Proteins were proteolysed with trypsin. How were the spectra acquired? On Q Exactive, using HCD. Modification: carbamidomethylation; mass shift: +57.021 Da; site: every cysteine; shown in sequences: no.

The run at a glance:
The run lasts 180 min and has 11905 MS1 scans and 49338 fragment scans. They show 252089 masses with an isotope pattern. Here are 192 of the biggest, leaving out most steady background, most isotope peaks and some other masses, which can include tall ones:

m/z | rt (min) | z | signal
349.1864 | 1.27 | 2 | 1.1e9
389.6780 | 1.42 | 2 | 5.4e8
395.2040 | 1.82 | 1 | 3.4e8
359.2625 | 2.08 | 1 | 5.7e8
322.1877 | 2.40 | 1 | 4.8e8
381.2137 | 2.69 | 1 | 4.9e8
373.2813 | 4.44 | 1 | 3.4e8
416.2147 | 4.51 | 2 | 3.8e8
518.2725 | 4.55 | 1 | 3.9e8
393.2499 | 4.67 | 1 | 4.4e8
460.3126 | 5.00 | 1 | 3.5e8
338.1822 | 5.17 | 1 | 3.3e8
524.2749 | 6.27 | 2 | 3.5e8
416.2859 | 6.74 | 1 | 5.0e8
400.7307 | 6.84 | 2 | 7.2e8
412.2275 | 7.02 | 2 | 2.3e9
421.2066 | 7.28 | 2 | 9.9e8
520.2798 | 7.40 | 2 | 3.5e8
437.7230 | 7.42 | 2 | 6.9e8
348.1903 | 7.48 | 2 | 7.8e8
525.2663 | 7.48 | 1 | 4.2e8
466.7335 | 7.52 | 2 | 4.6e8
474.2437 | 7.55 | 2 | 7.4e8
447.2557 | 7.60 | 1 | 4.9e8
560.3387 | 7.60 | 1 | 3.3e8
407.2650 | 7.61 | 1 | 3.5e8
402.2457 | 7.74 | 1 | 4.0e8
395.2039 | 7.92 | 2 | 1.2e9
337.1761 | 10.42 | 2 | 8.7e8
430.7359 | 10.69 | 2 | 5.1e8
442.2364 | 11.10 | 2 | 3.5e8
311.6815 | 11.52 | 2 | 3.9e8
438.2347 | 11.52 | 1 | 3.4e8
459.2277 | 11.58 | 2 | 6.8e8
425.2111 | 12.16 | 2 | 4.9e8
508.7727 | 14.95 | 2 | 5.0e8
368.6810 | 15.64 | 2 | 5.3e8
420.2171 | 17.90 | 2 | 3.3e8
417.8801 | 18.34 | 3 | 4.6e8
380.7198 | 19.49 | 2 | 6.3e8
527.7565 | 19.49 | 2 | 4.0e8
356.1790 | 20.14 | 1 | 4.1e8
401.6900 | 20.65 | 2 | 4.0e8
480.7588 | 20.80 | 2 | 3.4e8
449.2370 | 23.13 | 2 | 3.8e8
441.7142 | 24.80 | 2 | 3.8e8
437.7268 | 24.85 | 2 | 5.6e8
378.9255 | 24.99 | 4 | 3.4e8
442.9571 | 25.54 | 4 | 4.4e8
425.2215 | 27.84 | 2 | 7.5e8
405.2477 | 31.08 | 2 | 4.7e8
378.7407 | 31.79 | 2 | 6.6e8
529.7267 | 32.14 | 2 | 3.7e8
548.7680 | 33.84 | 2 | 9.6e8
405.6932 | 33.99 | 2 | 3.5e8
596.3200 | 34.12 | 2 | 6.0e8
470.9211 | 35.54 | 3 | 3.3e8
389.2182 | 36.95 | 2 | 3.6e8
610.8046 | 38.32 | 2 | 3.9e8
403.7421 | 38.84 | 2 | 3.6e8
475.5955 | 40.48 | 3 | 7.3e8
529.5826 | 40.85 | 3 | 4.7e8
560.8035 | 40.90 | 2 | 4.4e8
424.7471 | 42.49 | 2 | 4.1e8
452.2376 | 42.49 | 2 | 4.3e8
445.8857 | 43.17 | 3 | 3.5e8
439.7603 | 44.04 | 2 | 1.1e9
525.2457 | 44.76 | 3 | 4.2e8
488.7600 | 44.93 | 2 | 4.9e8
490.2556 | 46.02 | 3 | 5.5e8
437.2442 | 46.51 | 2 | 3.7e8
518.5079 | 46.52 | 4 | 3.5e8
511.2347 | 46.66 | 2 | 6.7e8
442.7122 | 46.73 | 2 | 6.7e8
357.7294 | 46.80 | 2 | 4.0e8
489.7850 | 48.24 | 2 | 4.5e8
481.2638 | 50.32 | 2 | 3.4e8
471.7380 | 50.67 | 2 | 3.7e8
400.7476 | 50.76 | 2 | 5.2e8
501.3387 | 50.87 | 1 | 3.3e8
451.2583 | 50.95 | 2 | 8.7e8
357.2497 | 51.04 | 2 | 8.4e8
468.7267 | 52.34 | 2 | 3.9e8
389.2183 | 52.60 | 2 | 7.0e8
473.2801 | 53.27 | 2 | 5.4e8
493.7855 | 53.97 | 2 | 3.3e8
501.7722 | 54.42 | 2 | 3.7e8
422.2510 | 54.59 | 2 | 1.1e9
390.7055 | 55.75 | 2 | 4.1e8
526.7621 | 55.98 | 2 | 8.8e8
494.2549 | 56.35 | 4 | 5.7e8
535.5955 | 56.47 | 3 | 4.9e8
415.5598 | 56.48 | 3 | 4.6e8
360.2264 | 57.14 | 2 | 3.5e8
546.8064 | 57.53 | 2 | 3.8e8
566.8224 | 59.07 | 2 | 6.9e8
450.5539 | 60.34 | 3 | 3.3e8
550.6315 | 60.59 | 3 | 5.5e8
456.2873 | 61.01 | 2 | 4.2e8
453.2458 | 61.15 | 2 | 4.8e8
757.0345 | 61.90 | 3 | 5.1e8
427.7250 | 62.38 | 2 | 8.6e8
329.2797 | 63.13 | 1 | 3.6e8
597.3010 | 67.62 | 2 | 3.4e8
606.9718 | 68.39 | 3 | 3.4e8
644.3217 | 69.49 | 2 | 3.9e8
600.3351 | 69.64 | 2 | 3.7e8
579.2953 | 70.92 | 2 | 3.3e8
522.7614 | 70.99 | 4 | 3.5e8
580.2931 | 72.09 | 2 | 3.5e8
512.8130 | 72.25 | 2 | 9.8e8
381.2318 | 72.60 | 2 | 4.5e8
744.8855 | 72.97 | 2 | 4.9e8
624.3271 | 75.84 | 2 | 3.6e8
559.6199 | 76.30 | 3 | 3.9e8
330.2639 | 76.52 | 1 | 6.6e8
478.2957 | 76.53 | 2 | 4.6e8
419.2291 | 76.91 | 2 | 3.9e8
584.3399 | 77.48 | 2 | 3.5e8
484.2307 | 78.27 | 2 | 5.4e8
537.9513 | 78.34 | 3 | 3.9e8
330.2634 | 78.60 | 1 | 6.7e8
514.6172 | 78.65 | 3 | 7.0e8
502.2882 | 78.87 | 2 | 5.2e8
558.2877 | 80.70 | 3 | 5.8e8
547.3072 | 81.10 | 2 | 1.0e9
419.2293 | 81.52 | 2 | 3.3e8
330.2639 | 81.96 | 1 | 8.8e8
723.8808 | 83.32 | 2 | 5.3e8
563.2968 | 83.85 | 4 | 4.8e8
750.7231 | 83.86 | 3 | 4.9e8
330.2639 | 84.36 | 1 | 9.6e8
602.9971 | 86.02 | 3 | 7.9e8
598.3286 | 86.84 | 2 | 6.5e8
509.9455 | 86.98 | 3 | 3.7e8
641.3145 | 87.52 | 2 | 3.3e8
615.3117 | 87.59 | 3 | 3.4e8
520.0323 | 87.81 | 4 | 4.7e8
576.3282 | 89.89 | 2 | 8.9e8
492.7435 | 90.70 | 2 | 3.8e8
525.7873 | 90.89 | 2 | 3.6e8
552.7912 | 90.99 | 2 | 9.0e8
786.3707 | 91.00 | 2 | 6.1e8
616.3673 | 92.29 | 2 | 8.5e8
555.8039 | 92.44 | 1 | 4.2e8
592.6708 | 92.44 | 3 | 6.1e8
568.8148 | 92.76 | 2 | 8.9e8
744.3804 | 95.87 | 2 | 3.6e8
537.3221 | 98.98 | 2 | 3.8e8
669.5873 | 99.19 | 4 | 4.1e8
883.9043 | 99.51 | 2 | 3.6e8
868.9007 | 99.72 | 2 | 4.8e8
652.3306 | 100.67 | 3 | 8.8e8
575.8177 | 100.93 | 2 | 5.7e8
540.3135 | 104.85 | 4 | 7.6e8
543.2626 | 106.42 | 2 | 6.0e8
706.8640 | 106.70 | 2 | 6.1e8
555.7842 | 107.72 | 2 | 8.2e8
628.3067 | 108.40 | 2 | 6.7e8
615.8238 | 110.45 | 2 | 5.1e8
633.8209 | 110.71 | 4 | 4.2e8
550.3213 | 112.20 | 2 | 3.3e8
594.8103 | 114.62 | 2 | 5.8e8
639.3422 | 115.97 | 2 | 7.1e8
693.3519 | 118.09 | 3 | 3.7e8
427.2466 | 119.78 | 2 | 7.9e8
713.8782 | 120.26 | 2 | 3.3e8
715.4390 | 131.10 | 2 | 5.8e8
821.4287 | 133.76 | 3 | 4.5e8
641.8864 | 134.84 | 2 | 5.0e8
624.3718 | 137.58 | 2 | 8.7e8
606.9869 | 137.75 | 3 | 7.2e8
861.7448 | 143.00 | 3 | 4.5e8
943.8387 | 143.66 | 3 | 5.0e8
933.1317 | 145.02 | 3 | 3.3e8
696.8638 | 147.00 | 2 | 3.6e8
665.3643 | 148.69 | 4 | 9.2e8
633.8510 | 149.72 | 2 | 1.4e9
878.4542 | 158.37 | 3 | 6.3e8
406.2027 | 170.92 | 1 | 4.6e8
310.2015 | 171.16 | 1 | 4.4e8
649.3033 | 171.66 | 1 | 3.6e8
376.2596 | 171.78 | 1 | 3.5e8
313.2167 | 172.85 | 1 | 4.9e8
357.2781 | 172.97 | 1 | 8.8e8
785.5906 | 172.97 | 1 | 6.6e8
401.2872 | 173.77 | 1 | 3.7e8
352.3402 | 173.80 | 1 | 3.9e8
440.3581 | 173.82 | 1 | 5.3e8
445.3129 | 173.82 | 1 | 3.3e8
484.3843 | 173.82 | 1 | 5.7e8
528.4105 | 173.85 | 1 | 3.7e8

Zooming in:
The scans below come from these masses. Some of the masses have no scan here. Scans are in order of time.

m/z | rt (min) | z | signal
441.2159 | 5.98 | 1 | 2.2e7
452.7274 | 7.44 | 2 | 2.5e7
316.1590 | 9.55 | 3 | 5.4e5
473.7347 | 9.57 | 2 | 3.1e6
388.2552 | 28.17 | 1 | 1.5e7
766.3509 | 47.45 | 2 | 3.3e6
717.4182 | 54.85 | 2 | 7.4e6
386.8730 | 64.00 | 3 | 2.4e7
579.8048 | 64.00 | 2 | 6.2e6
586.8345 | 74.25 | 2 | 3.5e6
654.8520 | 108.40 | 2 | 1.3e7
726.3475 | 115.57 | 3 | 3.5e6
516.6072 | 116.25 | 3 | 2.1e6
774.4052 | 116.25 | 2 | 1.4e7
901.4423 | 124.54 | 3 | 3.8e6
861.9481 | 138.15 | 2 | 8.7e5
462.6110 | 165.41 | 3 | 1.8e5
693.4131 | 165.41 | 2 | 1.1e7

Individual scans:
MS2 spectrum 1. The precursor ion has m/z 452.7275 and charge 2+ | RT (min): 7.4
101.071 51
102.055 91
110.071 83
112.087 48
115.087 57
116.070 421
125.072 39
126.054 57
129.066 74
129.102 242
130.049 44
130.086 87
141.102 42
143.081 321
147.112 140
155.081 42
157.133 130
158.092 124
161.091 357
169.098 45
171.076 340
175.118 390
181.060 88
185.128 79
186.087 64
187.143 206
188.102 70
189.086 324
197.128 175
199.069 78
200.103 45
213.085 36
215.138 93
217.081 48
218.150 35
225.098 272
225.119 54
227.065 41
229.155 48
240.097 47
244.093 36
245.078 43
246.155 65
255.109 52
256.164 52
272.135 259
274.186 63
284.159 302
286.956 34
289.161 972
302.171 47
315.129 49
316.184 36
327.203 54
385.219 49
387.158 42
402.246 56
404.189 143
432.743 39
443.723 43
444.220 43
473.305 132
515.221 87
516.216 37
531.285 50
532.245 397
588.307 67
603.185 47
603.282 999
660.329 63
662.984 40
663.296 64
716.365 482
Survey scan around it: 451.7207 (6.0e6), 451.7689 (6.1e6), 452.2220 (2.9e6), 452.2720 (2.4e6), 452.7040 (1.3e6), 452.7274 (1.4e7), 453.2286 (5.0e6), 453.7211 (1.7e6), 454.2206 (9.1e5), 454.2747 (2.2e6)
Annotation: 101.071 immonium Q, 112.087 immonium R-NH3, 157.133 int(LA-CO), 158.092 y1-NH3, 161.091 a2, 171.076 b2-H2O, 175.118 y1, 185.128 int(LA), 187.143 int(TL-CO), 189.086 b2, 197.128 int(TL-H2O), 200.103 int(AQ), 215.138 int(TL), 244.093 int(QD), 272.135 y2-NH3, 284.159 b3-H2O, 289.161 y2, 302.171 b3, 315.129 int(AQD), 387.158 y3-NH3, 404.189 y3, 443.723 precursor-H2O^2, 444.220 precursor-H2O^2+i, 515.221 y4-NH3, 532.245 y4, 603.282 y5, 716.365 y6
Possible identities:
  STLAQDNR [99%]

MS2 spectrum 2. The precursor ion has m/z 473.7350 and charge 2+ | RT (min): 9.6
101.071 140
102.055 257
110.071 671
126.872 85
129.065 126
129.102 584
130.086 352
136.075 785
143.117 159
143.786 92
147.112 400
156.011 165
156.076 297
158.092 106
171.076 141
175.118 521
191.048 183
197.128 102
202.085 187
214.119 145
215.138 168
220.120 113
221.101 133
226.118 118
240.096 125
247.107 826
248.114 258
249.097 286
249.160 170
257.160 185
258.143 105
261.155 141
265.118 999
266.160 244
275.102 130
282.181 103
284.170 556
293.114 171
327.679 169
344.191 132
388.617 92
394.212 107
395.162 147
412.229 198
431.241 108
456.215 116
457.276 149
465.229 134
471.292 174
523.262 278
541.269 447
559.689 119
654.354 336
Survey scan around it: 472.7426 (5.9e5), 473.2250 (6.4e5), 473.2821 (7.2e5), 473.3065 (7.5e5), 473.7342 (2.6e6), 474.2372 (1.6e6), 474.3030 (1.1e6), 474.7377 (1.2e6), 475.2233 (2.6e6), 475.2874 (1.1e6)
Annotation: 101.071 immonium Q, 102.055 a1, 110.071 immonium H, 129.102 y1-H2O, 130.086 y1-NH3, 136.075 immonium Y, 147.112 y1, 265.118 a2, 266.160 y2-H2O, 275.102 b2-H2O, 284.170 y2, 293.114 b2, 327.679 y5^2, 412.229 y3, 523.262 y4-H2O, 541.269 y4, 654.354 y5
Possible identities:
  EYIEQHK [85%]
  other [15%]

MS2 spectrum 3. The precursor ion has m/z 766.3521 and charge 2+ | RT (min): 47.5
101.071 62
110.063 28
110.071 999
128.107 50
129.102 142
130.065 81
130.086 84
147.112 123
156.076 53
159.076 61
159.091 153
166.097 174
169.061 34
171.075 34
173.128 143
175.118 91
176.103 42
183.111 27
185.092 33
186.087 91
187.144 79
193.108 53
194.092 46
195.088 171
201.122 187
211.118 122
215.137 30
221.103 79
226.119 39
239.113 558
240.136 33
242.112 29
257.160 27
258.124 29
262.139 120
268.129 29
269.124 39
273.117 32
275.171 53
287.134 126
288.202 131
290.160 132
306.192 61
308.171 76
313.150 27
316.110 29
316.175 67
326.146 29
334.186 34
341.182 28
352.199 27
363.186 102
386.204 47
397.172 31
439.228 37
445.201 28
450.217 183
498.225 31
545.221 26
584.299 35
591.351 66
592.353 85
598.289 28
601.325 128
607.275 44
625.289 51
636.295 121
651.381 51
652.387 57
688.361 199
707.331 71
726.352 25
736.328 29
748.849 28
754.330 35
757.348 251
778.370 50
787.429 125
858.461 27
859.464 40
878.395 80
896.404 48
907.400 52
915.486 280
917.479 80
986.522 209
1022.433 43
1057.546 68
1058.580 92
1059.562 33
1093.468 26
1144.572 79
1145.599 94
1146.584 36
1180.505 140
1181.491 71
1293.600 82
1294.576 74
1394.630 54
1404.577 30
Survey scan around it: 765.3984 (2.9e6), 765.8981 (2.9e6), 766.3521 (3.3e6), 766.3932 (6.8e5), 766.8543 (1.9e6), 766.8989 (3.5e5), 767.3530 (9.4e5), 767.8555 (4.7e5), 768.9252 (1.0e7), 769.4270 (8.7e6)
Annotation: 110.071 immonium H, 129.102 y1-H2O, 130.086 y1-NH3, 147.112 y1, 159.076 int(SA), 159.091 immonium W, 187.144 int(TI-CO), 211.118 a2, 215.137 int(TI), 221.103 b2-H2O, 239.113 b2, 258.124 int(AW), 262.139 y2, 316.110 int(ADE), 334.186 b3-H2O, 352.199 b3, 363.186 y3, 439.228 b4, 445.201 y8-H2O^2, 450.217 y4, 607.275 b6-H2O, 625.289 b6, 636.295 y5, 707.331 y6, 736.328 b7-H2O, 754.330 b7, 757.348 precursor-H2O^2, 778.370 y7, 878.395 b9-H2O, 896.404 b9, 907.400 y8, 1022.433 y9, 1093.468 y10, 1180.505 y11, 1293.600 y12, 1394.630 y13
Possible identities:
  HTISADEAAWSTDK [99%]
Another precursor seems to contribute: VTGQSAAGAVSPSEIR, 2+, precursor 765.40. Ions: 175.118 y1, 201.122 b2, 288.202 y2, 386.204 b4, 601.325 y5, 688.361 y6, 787.429 y7, 858.461 y8, 915.486 y9, 986.522 y10

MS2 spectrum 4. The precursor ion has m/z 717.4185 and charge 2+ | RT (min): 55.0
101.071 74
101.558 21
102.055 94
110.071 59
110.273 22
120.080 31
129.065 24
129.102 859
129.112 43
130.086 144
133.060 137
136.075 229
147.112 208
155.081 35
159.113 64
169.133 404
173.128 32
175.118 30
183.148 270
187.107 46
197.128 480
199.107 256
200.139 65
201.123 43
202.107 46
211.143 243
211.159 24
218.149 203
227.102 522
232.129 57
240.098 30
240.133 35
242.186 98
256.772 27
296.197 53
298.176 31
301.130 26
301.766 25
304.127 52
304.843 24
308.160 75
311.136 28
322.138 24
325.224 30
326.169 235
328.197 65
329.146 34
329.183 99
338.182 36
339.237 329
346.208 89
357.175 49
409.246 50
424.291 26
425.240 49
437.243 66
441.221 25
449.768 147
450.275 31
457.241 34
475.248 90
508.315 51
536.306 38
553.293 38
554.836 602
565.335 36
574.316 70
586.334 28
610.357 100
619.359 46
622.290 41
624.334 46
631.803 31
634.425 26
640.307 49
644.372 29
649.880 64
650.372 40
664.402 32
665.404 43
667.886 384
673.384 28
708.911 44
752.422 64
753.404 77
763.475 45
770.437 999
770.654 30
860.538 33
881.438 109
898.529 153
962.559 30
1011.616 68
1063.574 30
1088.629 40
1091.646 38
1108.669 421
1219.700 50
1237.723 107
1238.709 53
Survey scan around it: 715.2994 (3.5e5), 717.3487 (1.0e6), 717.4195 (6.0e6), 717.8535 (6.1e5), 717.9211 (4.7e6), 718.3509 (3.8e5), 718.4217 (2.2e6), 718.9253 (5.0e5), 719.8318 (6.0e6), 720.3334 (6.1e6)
Annotation: 101.071 immonium Q, 102.055 immonium E, 129.102 y1-H2O, 130.086 y1-NH3, 147.112 y1, 169.133 a2, 183.148 int(PL-CO), 197.128 b2, 199.107 int(PE-CO), 200.139 y2-H2O, 201.123 y2-NH3, 211.143 int(PL), 218.149 y2, 227.102 int(PE), 242.186 int(LK), 296.197 int(PVV), 298.176 a3, 308.160 b3-H2O, 311.136 int(EQA-H2O), 325.224 int(KPV), 326.169 b3, 328.197 y3-H2O, 329.146 int(EQA), 329.183 y3-NH3, 339.237 int(PLK), 346.208 y3, 357.175 int(VEQ), 424.291 int(KPVV), 425.240 int(PVVE), 449.768 y8^2, 457.241 y4-H2O, 475.248 y4, 508.315 a5, 536.306 b5, 553.293 int(PVVEQ), 554.836 y10^2, 565.335 int(PEPLK), 574.316 y5, 610.357 y11-H2O^2, 619.359 y11^2, 624.334 int(PVVEQA), 634.425 int(PLKPVV), 644.372 b12^2, 664.402 b6, 667.886 y12^2, 673.384 y6, 708.911 precursor-NH3^2, 752.422 y7-H2O, 753.404 y7-NH3, 770.437 y7, 898.529 y8, 1011.616 y9, 1088.629 b10, 1091.646 y10-NH3, 1108.669 y10, 1219.700 y11-H2O, 1237.723 y11
Possible identities:
  VPEPLKPVVEQAK [99%]

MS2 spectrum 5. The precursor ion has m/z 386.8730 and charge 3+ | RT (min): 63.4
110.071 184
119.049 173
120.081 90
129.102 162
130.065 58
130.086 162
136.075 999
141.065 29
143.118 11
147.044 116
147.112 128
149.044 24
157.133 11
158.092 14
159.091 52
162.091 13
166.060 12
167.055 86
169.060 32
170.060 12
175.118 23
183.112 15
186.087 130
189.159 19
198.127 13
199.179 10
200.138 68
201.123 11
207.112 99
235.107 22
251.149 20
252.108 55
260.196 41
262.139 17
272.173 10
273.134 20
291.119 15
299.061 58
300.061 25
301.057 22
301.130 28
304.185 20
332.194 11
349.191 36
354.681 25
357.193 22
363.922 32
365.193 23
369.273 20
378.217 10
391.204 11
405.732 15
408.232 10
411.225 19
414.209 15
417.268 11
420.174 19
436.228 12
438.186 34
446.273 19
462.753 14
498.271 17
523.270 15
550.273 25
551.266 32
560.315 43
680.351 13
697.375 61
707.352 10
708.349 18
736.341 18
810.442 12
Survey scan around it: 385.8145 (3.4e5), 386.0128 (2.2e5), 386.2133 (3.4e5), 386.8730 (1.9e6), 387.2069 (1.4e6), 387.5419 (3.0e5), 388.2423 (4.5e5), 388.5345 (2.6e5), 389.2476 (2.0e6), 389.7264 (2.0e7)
Annotation: 110.071 immonium H, 129.102 y1-H2O, 130.086 y1-NH3, 136.075 immonium Y, 147.112 y1, 158.092 int(AN-CO), 159.091 immonium W, 186.087 int(AN), 207.112 a2, 235.107 b2, 251.149 int(IH), 252.108 int(HN), 260.196 y2, 273.134 int(NW-CO), 301.130 int(NW), 349.191 y5^2, 365.193 int(NIH), 405.732 y6^2, 414.209 int(NWL), 436.228 int(ANIH), 438.186 int(HNW), 446.273 y3, 462.753 y7^2, 498.271 y8^2, 551.266 int(IHNW), 560.315 y4, 680.351 y5-NH3, 697.375 y5
Possible identities:
  YANIHNWLK [99%]

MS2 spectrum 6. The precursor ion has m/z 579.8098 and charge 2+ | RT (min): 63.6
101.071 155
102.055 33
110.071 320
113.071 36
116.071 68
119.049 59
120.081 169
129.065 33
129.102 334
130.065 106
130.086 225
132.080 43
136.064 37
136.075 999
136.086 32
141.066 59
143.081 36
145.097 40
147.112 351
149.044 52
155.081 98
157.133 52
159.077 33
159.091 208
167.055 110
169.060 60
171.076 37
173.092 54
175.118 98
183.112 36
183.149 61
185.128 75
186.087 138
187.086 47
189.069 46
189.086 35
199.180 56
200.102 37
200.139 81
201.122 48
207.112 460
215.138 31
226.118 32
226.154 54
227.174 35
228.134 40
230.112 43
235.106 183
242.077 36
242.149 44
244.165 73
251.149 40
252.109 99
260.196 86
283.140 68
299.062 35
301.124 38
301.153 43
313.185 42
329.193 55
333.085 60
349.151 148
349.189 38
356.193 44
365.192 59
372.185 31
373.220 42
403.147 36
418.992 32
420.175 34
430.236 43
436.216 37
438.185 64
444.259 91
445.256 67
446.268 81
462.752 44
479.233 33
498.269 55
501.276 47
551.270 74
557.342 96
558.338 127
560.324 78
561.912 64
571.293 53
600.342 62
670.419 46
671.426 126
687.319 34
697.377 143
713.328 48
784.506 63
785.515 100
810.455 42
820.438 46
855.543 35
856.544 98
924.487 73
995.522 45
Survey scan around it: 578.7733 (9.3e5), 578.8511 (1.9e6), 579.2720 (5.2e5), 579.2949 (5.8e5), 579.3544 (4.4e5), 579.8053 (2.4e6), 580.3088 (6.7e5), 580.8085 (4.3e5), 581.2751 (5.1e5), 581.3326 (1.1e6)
The same neutral mass as scan 5, at another charge and at about the same time. The peaks in common include scan 5's y1, y2, y3, y4, y5, y5^2, y7^2 and y8^2.
Annotation: 110.071 immonium H, 129.102 y1-H2O, 130.086 y1-NH3, 136.075 immonium Y, 147.112 y1, 159.091 immonium W, 186.087 int(AN), 200.139 int(NI-CO), 207.112 a2, 228.134 int(NI), 235.106 b2, 251.149 int(IH), 252.109 int(HN), 260.196 y2, 301.124 int(NW), 349.151 b3, 349.189 y5^2, 365.192 int(NIH), 438.185 int(HNW), 446.268 y3, 462.752 y7^2, 479.233 int(NIHN), 498.269 y8^2, 551.270 int(IHNW), 560.324 y4, 571.293 precursor-NH3^2, 697.377 y5, 713.328 b6, 810.455 y6, 924.487 y7, 995.522 y8
Possible identities:
  YANIHNWLK [99%]

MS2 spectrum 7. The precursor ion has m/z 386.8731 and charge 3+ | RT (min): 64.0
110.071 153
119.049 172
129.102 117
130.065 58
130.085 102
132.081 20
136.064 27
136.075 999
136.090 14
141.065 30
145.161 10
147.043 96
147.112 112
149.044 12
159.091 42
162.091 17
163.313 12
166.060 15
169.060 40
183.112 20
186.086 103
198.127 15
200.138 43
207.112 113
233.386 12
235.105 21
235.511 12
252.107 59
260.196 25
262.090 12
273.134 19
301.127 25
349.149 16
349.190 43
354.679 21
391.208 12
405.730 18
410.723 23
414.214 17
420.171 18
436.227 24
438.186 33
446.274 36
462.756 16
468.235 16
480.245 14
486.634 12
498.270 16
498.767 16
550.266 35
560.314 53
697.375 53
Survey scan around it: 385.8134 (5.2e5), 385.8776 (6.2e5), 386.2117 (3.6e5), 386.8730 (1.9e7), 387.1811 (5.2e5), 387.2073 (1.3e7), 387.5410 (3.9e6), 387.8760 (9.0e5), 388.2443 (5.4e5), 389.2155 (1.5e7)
Same precursor as scan 5. The peaks in common include that scan's y2, y3, y4, y5, y5^2, y6^2, y7^2 and y8^2.
Annotation: 110.071 immonium H, 129.102 y1-H2O, 130.085 y1-NH3, 136.075 immonium Y, 147.112 y1, 159.091 immonium W, 186.086 int(AN), 207.112 a2, 235.105 b2, 252.107 int(HN), 260.196 y2, 273.134 int(NW-CO), 301.127 int(NW), 349.149 b3, 349.190 y5^2, 405.730 y6^2, 414.214 int(NWL), 436.227 int(ANIH), 438.186 int(HNW), 446.274 y3, 462.756 y7^2, 498.270 y8^2, 498.767 y8^2+i, 560.314 y4, 697.375 y5
Possible identities:
  YANIHNWLK [99%]

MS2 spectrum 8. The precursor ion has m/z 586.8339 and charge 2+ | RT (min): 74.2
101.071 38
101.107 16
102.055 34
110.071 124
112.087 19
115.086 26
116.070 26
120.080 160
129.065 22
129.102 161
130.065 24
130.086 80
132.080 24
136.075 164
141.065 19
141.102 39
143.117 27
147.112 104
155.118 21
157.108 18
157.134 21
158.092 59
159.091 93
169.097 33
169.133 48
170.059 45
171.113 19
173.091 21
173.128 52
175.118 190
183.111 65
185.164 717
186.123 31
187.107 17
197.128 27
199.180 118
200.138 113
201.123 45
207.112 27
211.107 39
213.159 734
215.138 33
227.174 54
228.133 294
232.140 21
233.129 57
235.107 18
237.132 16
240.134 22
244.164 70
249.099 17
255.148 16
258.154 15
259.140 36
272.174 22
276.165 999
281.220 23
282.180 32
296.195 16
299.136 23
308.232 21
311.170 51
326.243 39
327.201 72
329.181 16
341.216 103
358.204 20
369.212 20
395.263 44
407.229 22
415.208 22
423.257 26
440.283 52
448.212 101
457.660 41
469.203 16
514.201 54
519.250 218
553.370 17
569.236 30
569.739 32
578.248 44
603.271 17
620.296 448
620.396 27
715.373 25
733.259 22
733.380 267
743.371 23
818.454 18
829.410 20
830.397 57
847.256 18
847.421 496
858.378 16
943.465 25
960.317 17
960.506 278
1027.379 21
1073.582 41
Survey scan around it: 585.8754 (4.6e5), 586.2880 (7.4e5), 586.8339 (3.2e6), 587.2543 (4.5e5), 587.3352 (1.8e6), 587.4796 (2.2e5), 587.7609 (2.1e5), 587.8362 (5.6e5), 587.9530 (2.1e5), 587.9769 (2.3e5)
Annotation: 101.071 int(AG-CO), 112.087 immonium R-NH3, 129.065 int(AG), 157.108 y1-H2O, 158.092 y1-NH3, 173.091 int(TA), 175.118 y1, 185.164 a2, 197.128 int(LT-H2O), 199.180 int(LI-CO), 200.138 int(IN-CO), 213.159 b2, 215.138 int(LT), 227.174 int(LI), 228.133 int(IN), 258.154 y2-H2O, 259.140 y2-NH3, 276.165 y2, 308.232 b3-H2O, 311.170 int(NLT-H2O), 326.243 b3, 329.181 int(NLT), 341.216 int(LIN), 415.208 y8-H2O^2, 423.257 b4-NH3, 440.283 b4, 448.212 y4, 519.250 y5, 553.370 b5, 603.271 y6-NH3, 620.296 y6, 715.373 y7-H2O, 733.380 y7, 829.410 y8-H2O, 830.397 y8-NH3, 847.421 y8, 960.506 y9, 1073.582 y10
Possible identities:
  VLINLTAGDTR [99%]

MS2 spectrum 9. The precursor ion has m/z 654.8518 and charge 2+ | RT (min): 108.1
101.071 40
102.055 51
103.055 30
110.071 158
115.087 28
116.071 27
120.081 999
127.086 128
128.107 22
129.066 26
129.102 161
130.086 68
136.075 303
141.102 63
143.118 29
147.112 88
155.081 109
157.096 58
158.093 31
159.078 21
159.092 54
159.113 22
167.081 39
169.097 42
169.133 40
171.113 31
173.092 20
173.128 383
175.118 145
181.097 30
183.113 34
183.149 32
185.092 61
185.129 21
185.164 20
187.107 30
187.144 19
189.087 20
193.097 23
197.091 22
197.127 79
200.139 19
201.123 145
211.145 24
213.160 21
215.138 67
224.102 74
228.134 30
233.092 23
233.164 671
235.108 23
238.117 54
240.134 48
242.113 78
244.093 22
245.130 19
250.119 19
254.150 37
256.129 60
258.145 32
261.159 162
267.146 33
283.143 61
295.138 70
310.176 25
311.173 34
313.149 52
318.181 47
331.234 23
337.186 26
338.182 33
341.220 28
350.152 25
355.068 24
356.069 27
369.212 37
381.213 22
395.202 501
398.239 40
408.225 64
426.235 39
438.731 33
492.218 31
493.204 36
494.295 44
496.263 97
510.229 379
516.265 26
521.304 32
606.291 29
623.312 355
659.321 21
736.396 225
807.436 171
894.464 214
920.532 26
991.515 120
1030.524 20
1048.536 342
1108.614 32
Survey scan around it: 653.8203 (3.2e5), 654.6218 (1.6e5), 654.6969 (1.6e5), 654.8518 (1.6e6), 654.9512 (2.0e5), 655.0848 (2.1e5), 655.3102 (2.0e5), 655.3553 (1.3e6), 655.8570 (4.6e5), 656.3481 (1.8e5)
Annotation: 120.081 immonium F, 127.086 int(GP-CO), 136.075 immonium Y, 143.118 int(LG-CO), 155.081 int(GP), 157.096 int(PS-CO), 158.093 y1-NH3, 167.081 int(PS-H2O), 171.113 int(LG), 175.118 y1, 185.092 int(PS), 185.129 int(AL), 224.102 int(GPS-H2O), 233.164 a2, 238.117 int(PSA-H2O), 242.113 int(GPS), 256.129 int(PSA), 261.159 b2, 313.149 int(GPSA), 318.181 b3, 338.182 y2, 369.212 int(PSAL), 395.202 y3, 438.731 y8-H2O^2, 492.218 y4-H2O, 493.204 y4-NH3, 496.263 y9^2, 510.229 y4, 606.291 y5-NH3, 623.312 y5, 736.396 y6, 807.436 y7, 894.464 y8, 991.515 y9, 1030.524 y10-H2O, 1048.536 y10
Possible identities:
  FLGPSALLN[+0.9840]GYR [99%]

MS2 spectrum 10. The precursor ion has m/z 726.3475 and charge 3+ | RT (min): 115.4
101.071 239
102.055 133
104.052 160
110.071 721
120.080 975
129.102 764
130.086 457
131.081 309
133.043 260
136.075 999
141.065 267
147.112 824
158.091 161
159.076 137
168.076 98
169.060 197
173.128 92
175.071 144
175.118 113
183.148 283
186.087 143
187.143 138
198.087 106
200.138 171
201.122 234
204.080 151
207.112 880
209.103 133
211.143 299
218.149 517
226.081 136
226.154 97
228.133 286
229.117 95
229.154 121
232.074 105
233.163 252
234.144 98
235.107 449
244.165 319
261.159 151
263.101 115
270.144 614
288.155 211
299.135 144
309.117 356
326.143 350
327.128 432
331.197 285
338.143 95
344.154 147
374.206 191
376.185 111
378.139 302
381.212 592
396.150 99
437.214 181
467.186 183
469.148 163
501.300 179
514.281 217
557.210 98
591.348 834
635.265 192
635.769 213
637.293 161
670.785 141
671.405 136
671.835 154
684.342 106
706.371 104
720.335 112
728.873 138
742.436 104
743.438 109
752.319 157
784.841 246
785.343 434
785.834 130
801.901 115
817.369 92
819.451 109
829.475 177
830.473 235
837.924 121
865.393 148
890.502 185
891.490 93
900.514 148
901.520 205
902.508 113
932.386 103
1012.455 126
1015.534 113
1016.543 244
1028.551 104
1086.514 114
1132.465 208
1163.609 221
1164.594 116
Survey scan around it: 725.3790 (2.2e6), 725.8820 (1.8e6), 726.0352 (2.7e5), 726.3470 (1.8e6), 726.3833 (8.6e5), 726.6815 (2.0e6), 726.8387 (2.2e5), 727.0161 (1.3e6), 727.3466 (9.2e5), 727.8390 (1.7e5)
Annotation: 101.071 a1, 102.055 immonium E, 110.071 immonium H, 120.080 immonium F, 129.102 y1-H2O, 130.086 y1-NH3, 131.081 int(GT-CO), 133.043 immonium C(cam), 136.075 immonium Y, 141.065 int(GT-H2O), 147.112 y1, 158.091 a2, 159.076 int(GT), 168.076 b2-H2O, 169.060 b2-NH3, 183.148 int(PI-CO), 186.087 b2, 200.138 y2-H2O, 201.122 y2-NH3, 204.080 int(CA-CO), 207.112 int(YA-CO), 209.103 int(HA), 211.143 int(PI), 218.149 y2, 226.081 b3-NH3, 229.117 int(ID), 232.074 int(CA), 233.163 int(FI-CO), 235.107 int(YA), 261.159 int(FI), 326.143 b4-H2O, 327.128 b4-NH3, 338.143 int(AEH), 344.154 b4, 374.206 int(PIY), 376.185 int(FID), 381.212 y3, 437.214 int(HALD), 514.281 y9^2, 557.210 b6-H2O, 591.348 y5, 635.265 b12-H2O^2, 635.769 b12-H2O^2+i, 670.785 b13-H2O^2, 671.835 y12^2, 706.371 y6, 720.335 precursor-H2O^3, 784.841 b15-H2O^2, 785.343 b15-H2O^2+i, 801.901 y14^2, 817.369 b8-H2O, 819.451 y7, 890.502 y8, 932.386 b9-H2O, 1132.465 b11-H2O
Possible identities:
  QGGTCAFIDAEHALDPIYAK [99%]

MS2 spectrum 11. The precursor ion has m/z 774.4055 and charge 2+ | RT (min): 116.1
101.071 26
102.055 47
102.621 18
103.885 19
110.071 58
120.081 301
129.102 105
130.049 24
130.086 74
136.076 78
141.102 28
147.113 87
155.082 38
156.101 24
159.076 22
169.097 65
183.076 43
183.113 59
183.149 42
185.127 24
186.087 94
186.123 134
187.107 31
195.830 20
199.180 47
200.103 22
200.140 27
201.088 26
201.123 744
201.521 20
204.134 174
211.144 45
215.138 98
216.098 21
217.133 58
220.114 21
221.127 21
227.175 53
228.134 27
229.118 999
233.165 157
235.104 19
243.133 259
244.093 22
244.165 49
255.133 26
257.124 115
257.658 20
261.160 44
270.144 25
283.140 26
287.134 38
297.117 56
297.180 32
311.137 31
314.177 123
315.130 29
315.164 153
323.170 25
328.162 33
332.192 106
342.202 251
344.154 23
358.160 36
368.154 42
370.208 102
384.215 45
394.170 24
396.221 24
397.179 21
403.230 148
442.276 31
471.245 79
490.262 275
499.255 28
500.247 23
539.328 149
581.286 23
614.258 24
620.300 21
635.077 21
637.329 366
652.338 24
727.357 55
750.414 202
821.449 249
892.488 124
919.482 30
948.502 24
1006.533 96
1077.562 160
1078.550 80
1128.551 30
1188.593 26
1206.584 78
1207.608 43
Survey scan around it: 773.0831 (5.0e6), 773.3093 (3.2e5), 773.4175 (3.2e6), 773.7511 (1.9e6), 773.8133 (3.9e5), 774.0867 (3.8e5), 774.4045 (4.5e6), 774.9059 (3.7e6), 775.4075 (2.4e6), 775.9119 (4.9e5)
Annotation: 101.071 immonium Q, 102.055 immonium E, 120.081 immonium F, 129.102 y1-H2O, 130.086 y1-NH3, 147.113 y1, 159.076 int(SA), 183.076 int(EA-H2O), 185.127 int(AI), 186.087 int(AN), 186.123 y2-H2O, 187.107 y2-NH3, 199.180 int(LL-CO), 200.103 int(AQ), 201.088 int(EA), 201.123 a2, 204.134 y2, 215.138 int(LE-CO), 227.175 int(LL), 229.118 b2, 233.165 int(IF-CO), 243.133 int(LE), 257.124 int(ANA), 261.160 int(IF), 287.134 int(SAQ), 297.117 int(EAN-H2O), 315.130 int(EAN), 315.164 y3-NH3, 328.162 int(ANAA), 332.192 y3, 342.202 b3, 344.154 int(SAQG), 370.208 int(NAAI), 403.230 y4, 471.245 b4, 490.262 y5, 620.300 y6-NH3, 637.329 y6, 727.357 b7, 750.414 y7, 821.449 y8, 892.488 y9, 1006.533 y10, 1077.562 y11, 1128.551 b11-NH3, 1188.593 y12-H2O
Possible identities:
  DLLEANAAIFSAQGK [99%]

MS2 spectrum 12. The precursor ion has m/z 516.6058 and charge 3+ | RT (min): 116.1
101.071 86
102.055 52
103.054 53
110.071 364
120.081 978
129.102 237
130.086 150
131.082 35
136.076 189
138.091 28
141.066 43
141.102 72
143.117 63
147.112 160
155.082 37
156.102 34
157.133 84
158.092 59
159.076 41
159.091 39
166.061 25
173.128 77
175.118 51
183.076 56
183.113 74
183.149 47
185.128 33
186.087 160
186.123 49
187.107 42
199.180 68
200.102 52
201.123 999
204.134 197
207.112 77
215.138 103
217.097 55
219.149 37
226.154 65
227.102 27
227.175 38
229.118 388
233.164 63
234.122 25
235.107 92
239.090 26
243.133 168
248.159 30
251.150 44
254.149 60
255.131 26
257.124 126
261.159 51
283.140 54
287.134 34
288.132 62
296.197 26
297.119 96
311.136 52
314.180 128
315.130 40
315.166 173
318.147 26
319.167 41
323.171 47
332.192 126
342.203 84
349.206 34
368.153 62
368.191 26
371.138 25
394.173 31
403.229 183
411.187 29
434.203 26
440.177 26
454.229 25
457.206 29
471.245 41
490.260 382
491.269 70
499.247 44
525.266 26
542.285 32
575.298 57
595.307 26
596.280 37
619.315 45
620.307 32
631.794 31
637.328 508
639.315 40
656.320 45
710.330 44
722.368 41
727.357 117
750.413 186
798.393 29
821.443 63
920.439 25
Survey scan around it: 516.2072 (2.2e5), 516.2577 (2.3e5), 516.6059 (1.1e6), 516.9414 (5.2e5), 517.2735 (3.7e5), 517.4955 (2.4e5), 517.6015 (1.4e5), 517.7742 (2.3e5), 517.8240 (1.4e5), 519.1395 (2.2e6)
Same neutral mass as scan 11, at another charge and at about the same time. The peaks in common include scan 11's y1, y2, y3, y4, y5, y6, y7 and y8.
Annotation: 101.071 immonium Q, 102.055 immonium E, 120.081 immonium F, 129.102 y1-H2O, 130.086 y1-NH3, 131.082 int(SA-CO), 141.066 int(SA-H2O), 147.112 y1, 157.133 int(AI-CO), 158.092 int(AN-CO), 159.076 int(SA), 185.128 int(AI), 186.087 int(AN), 186.123 y2-H2O, 187.107 y2-NH3, 199.180 int(LL-CO), 200.102 int(AQ), 201.123 a2, 204.134 y2, 207.112 int(FS-CO), 215.138 int(LE-CO), 217.097 int(FS-H2O), 227.175 int(LL), 229.118 b2, 233.164 int(IF-CO), 235.107 int(FS), 243.133 int(LE), 257.124 int(ANA), 261.159 int(IF), 287.134 int(SAQ), 297.119 int(EAN-H2O), 314.180 y3-H2O, 315.130 int(EAN), 315.166 y3-NH3, 319.167 y6^2, 332.192 y3, 342.203 b3, 403.229 y4, 434.203 int(FSAQ), 471.245 b4, 490.260 y5, 542.285 b5, 619.315 y6-H2O, 620.307 y6-NH3, 637.328 y6, 656.320 b6, 710.330 b7-NH3, 727.357 b7, 750.413 y7, 798.393 b8, 821.443 y8
Possible identities:
  DLLEANAAIFSAQGK [99%]

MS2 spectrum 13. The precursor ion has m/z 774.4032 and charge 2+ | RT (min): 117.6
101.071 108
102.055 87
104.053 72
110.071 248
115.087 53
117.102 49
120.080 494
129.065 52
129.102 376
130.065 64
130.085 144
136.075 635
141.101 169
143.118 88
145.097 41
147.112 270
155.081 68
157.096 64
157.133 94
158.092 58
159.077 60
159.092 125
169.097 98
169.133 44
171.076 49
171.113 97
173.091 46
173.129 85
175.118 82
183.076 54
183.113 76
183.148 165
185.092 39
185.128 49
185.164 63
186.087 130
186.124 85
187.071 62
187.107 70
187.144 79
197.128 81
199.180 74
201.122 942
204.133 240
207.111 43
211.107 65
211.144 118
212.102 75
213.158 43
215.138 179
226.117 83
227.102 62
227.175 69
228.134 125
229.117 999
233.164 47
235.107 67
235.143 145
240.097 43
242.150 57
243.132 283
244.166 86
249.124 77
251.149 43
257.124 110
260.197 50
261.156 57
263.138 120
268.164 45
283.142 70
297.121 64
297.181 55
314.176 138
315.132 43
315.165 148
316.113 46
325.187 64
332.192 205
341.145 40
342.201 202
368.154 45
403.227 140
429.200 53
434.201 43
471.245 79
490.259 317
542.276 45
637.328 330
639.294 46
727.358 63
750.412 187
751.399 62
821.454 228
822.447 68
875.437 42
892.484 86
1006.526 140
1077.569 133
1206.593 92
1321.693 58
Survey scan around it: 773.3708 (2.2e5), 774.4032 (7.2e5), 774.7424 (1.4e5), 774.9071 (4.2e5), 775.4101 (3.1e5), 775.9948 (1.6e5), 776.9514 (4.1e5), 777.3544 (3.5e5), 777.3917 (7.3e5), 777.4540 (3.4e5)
The same neutral mass as scan 12, at another charge. Recurring here: that scan's y1, y2, y3, y4, y5, y6, y7 and y8.
Annotation: 101.071 immonium Q, 102.055 immonium E, 120.080 immonium F, 129.102 y1-H2O, 130.085 y1-NH3, 147.112 y1, 157.133 int(AI-CO), 158.092 int(AN-CO), 159.077 int(SA), 185.128 int(AI), 186.087 int(AN), 186.124 y2-H2O, 187.107 y2-NH3, 199.180 int(LL-CO), 201.122 a2, 204.133 y2, 207.111 int(FS-CO), 211.107 b2-H2O, 215.138 int(LE-CO), 227.175 int(LL), 229.117 b2, 233.164 int(IF-CO), 235.107 int(FS), 243.132 int(LE), 257.124 int(ANA), 261.156 int(IF), 315.165 y3-NH3, 332.192 y3, 342.201 b3, 403.227 y4, 434.201 int(FSAQ), 471.245 b4, 490.259 y5, 542.276 b5, 637.328 y6, 639.294 b6-NH3, 727.358 b7, 750.412 y7, 821.454 y8, 892.484 y9, 1006.526 y10, 1077.569 y11
Possible identities:
  DLLEANAAIFSAQGK [99%]

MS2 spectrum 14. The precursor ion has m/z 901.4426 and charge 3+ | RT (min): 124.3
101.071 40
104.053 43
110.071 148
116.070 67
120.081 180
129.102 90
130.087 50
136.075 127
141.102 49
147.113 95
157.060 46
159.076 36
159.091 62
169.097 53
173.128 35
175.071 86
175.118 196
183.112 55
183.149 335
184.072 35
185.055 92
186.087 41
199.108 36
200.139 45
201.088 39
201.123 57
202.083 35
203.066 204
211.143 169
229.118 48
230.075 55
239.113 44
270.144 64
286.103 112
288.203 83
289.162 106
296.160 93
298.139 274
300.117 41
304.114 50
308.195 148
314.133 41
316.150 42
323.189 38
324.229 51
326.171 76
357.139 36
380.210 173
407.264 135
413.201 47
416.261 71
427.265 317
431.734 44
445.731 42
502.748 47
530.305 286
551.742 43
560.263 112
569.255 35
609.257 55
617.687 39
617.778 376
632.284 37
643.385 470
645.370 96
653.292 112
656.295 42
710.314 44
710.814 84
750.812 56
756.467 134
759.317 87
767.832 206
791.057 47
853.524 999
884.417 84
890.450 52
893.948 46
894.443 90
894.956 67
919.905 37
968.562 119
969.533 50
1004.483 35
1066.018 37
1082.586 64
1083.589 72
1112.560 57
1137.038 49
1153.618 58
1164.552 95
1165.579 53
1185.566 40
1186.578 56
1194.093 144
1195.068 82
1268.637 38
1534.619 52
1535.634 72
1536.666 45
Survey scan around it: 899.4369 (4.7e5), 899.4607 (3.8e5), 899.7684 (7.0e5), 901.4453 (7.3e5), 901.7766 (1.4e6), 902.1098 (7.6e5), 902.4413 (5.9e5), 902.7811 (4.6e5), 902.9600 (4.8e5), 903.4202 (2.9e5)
Annotation: 101.071 immonium Q, 104.053 immonium M, 110.071 immonium H, 173.128 int(SL-CO), 175.071 a2, 175.118 y1, 183.112 int(SL-H2O), 183.149 int(LP-CO), 185.055 b2-H2O, 186.087 int(AN), 201.123 int(SL), 202.083 int(ND-CO), 203.066 b2, 211.143 int(LP), 230.075 int(ND), 239.113 int(TH), 288.203 y2, 298.139 b3-H2O, 308.195 int(LPP), 316.150 b3, 324.229 int(PIL), 326.171 int(DPI), 407.264 int(PPIV), 413.201 b4, 416.261 y3, 427.265 y7^2, 530.305 y4, 643.385 y5, 645.370 int(PPIVTH), 756.467 y6, 853.524 y7, 968.562 y8, 1082.586 y9, 1083.589 y9+i, 1137.038 y20-NH3^2, 1153.618 y10, 1185.566 y21-NH3^2, 1194.093 y21^2, 1268.637 y11
Possible identities:
  DSLPPIVTHNMNDDANDPILNQIR [99%]

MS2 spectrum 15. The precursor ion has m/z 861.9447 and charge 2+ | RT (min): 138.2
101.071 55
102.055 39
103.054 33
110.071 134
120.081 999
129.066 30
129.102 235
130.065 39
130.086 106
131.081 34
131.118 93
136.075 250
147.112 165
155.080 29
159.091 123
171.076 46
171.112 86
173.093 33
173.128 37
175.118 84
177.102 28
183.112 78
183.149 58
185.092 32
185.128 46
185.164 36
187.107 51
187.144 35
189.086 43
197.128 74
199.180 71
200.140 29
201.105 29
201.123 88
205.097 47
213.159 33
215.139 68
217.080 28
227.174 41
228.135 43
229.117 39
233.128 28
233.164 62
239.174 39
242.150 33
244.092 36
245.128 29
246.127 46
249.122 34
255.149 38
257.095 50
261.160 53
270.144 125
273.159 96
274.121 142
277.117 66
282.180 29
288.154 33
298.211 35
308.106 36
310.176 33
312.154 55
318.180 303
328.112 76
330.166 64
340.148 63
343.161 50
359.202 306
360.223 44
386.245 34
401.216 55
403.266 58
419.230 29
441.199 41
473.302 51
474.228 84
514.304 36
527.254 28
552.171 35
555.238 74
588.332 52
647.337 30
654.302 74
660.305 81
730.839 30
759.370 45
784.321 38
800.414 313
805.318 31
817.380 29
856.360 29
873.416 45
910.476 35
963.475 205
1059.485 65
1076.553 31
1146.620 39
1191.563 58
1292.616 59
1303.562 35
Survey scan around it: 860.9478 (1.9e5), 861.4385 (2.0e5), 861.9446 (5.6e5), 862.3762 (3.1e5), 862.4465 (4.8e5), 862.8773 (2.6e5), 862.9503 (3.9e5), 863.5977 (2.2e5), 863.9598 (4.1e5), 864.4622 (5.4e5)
Annotation: 120.081 immonium F, 129.102 y1-H2O, 130.086 y1-NH3, 136.075 immonium Y, 147.112 y1, 171.112 b2, 312.154 int(LTD-H2O), 318.180 b3, 328.112 int(PDD), 330.166 int(LTD), 343.161 int(DLN), 360.223 y3, 419.230 int(GFLT), 441.199 int(PDDL), 473.302 y4, 514.304 b5-H2O, 555.238 int(PDDLN), 588.332 y5, 647.337 b6, 654.302 int(PDDLNV), 800.414 y7, 963.475 y8, 1076.553 y9
Possible identities:
  LGFLTDIYPDDLNVK [99%]

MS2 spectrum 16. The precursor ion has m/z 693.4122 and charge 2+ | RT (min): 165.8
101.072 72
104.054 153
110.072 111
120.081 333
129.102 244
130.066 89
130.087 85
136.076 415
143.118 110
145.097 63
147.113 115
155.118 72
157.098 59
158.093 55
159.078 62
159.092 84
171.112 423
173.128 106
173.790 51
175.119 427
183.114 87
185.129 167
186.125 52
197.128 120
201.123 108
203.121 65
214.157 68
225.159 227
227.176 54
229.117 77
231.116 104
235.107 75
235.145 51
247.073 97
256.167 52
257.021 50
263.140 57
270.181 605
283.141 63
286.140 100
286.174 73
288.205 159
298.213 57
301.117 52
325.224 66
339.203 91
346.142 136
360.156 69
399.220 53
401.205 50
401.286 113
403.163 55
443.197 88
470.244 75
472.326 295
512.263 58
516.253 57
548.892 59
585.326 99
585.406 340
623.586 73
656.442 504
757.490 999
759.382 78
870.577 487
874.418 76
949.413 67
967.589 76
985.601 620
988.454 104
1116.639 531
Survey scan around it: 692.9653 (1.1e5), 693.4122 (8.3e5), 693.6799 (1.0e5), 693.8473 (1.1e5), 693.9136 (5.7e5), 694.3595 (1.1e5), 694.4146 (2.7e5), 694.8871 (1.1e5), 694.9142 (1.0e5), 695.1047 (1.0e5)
Annotation: 104.054 immonium M, 129.102 int(GV-CO), 143.118 a2, 157.098 int(GV), 158.093 y1-NH3, 171.112 b2, 175.119 y1, 185.129 int(AI), 201.123 int(DL-CO), 203.121 int(VM-CO), 227.176 int(LL), 229.117 int(DL), 231.116 int(VM), 247.073 int(MD), 256.167 int(AIA), 270.181 b3, 286.174 int(LTA), 288.205 y2, 298.213 int(IAL), 346.142 int(VMD), 360.156 int(MDL), 401.205 int(DLTA), 401.286 y3, 403.163 int(GVMD), 472.326 y4, 516.253 b5, 585.406 y5, 656.442 y6, 757.490 y7, 870.577 y8, 967.589 y9-H2O, 985.601 y9, 1116.639 y10
Possible identities:
  LGVMDLTAIALLR [99%]

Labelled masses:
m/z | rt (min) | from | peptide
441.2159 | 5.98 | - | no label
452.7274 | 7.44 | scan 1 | STLAQDNR
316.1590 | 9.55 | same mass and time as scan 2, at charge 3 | EYIEQHK
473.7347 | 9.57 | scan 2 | EYIEQHK
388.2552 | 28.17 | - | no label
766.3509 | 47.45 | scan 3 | HTISADEAAWSTDK
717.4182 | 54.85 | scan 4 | VPEPLKPVVEQAK
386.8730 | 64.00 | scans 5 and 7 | YANIHNWLK
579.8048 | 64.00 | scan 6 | YANIHNWLK
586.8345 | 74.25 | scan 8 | VLINLTAGDTR
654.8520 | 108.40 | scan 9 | FLGPSALLN[+0.9840]GYR
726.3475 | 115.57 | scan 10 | QGGTCAFIDAEHALDPIYAK
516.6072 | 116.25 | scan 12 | DLLEANAAIFSAQGK
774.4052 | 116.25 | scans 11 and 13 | DLLEANAAIFSAQGK
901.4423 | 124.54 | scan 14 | DSLPPIVTHNMNDDANDPILNQIR
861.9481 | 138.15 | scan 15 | LGFLTDIYPDDLNVK
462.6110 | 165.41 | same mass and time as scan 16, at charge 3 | LGVMDLTAIALLR
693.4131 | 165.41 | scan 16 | LGVMDLTAIALLR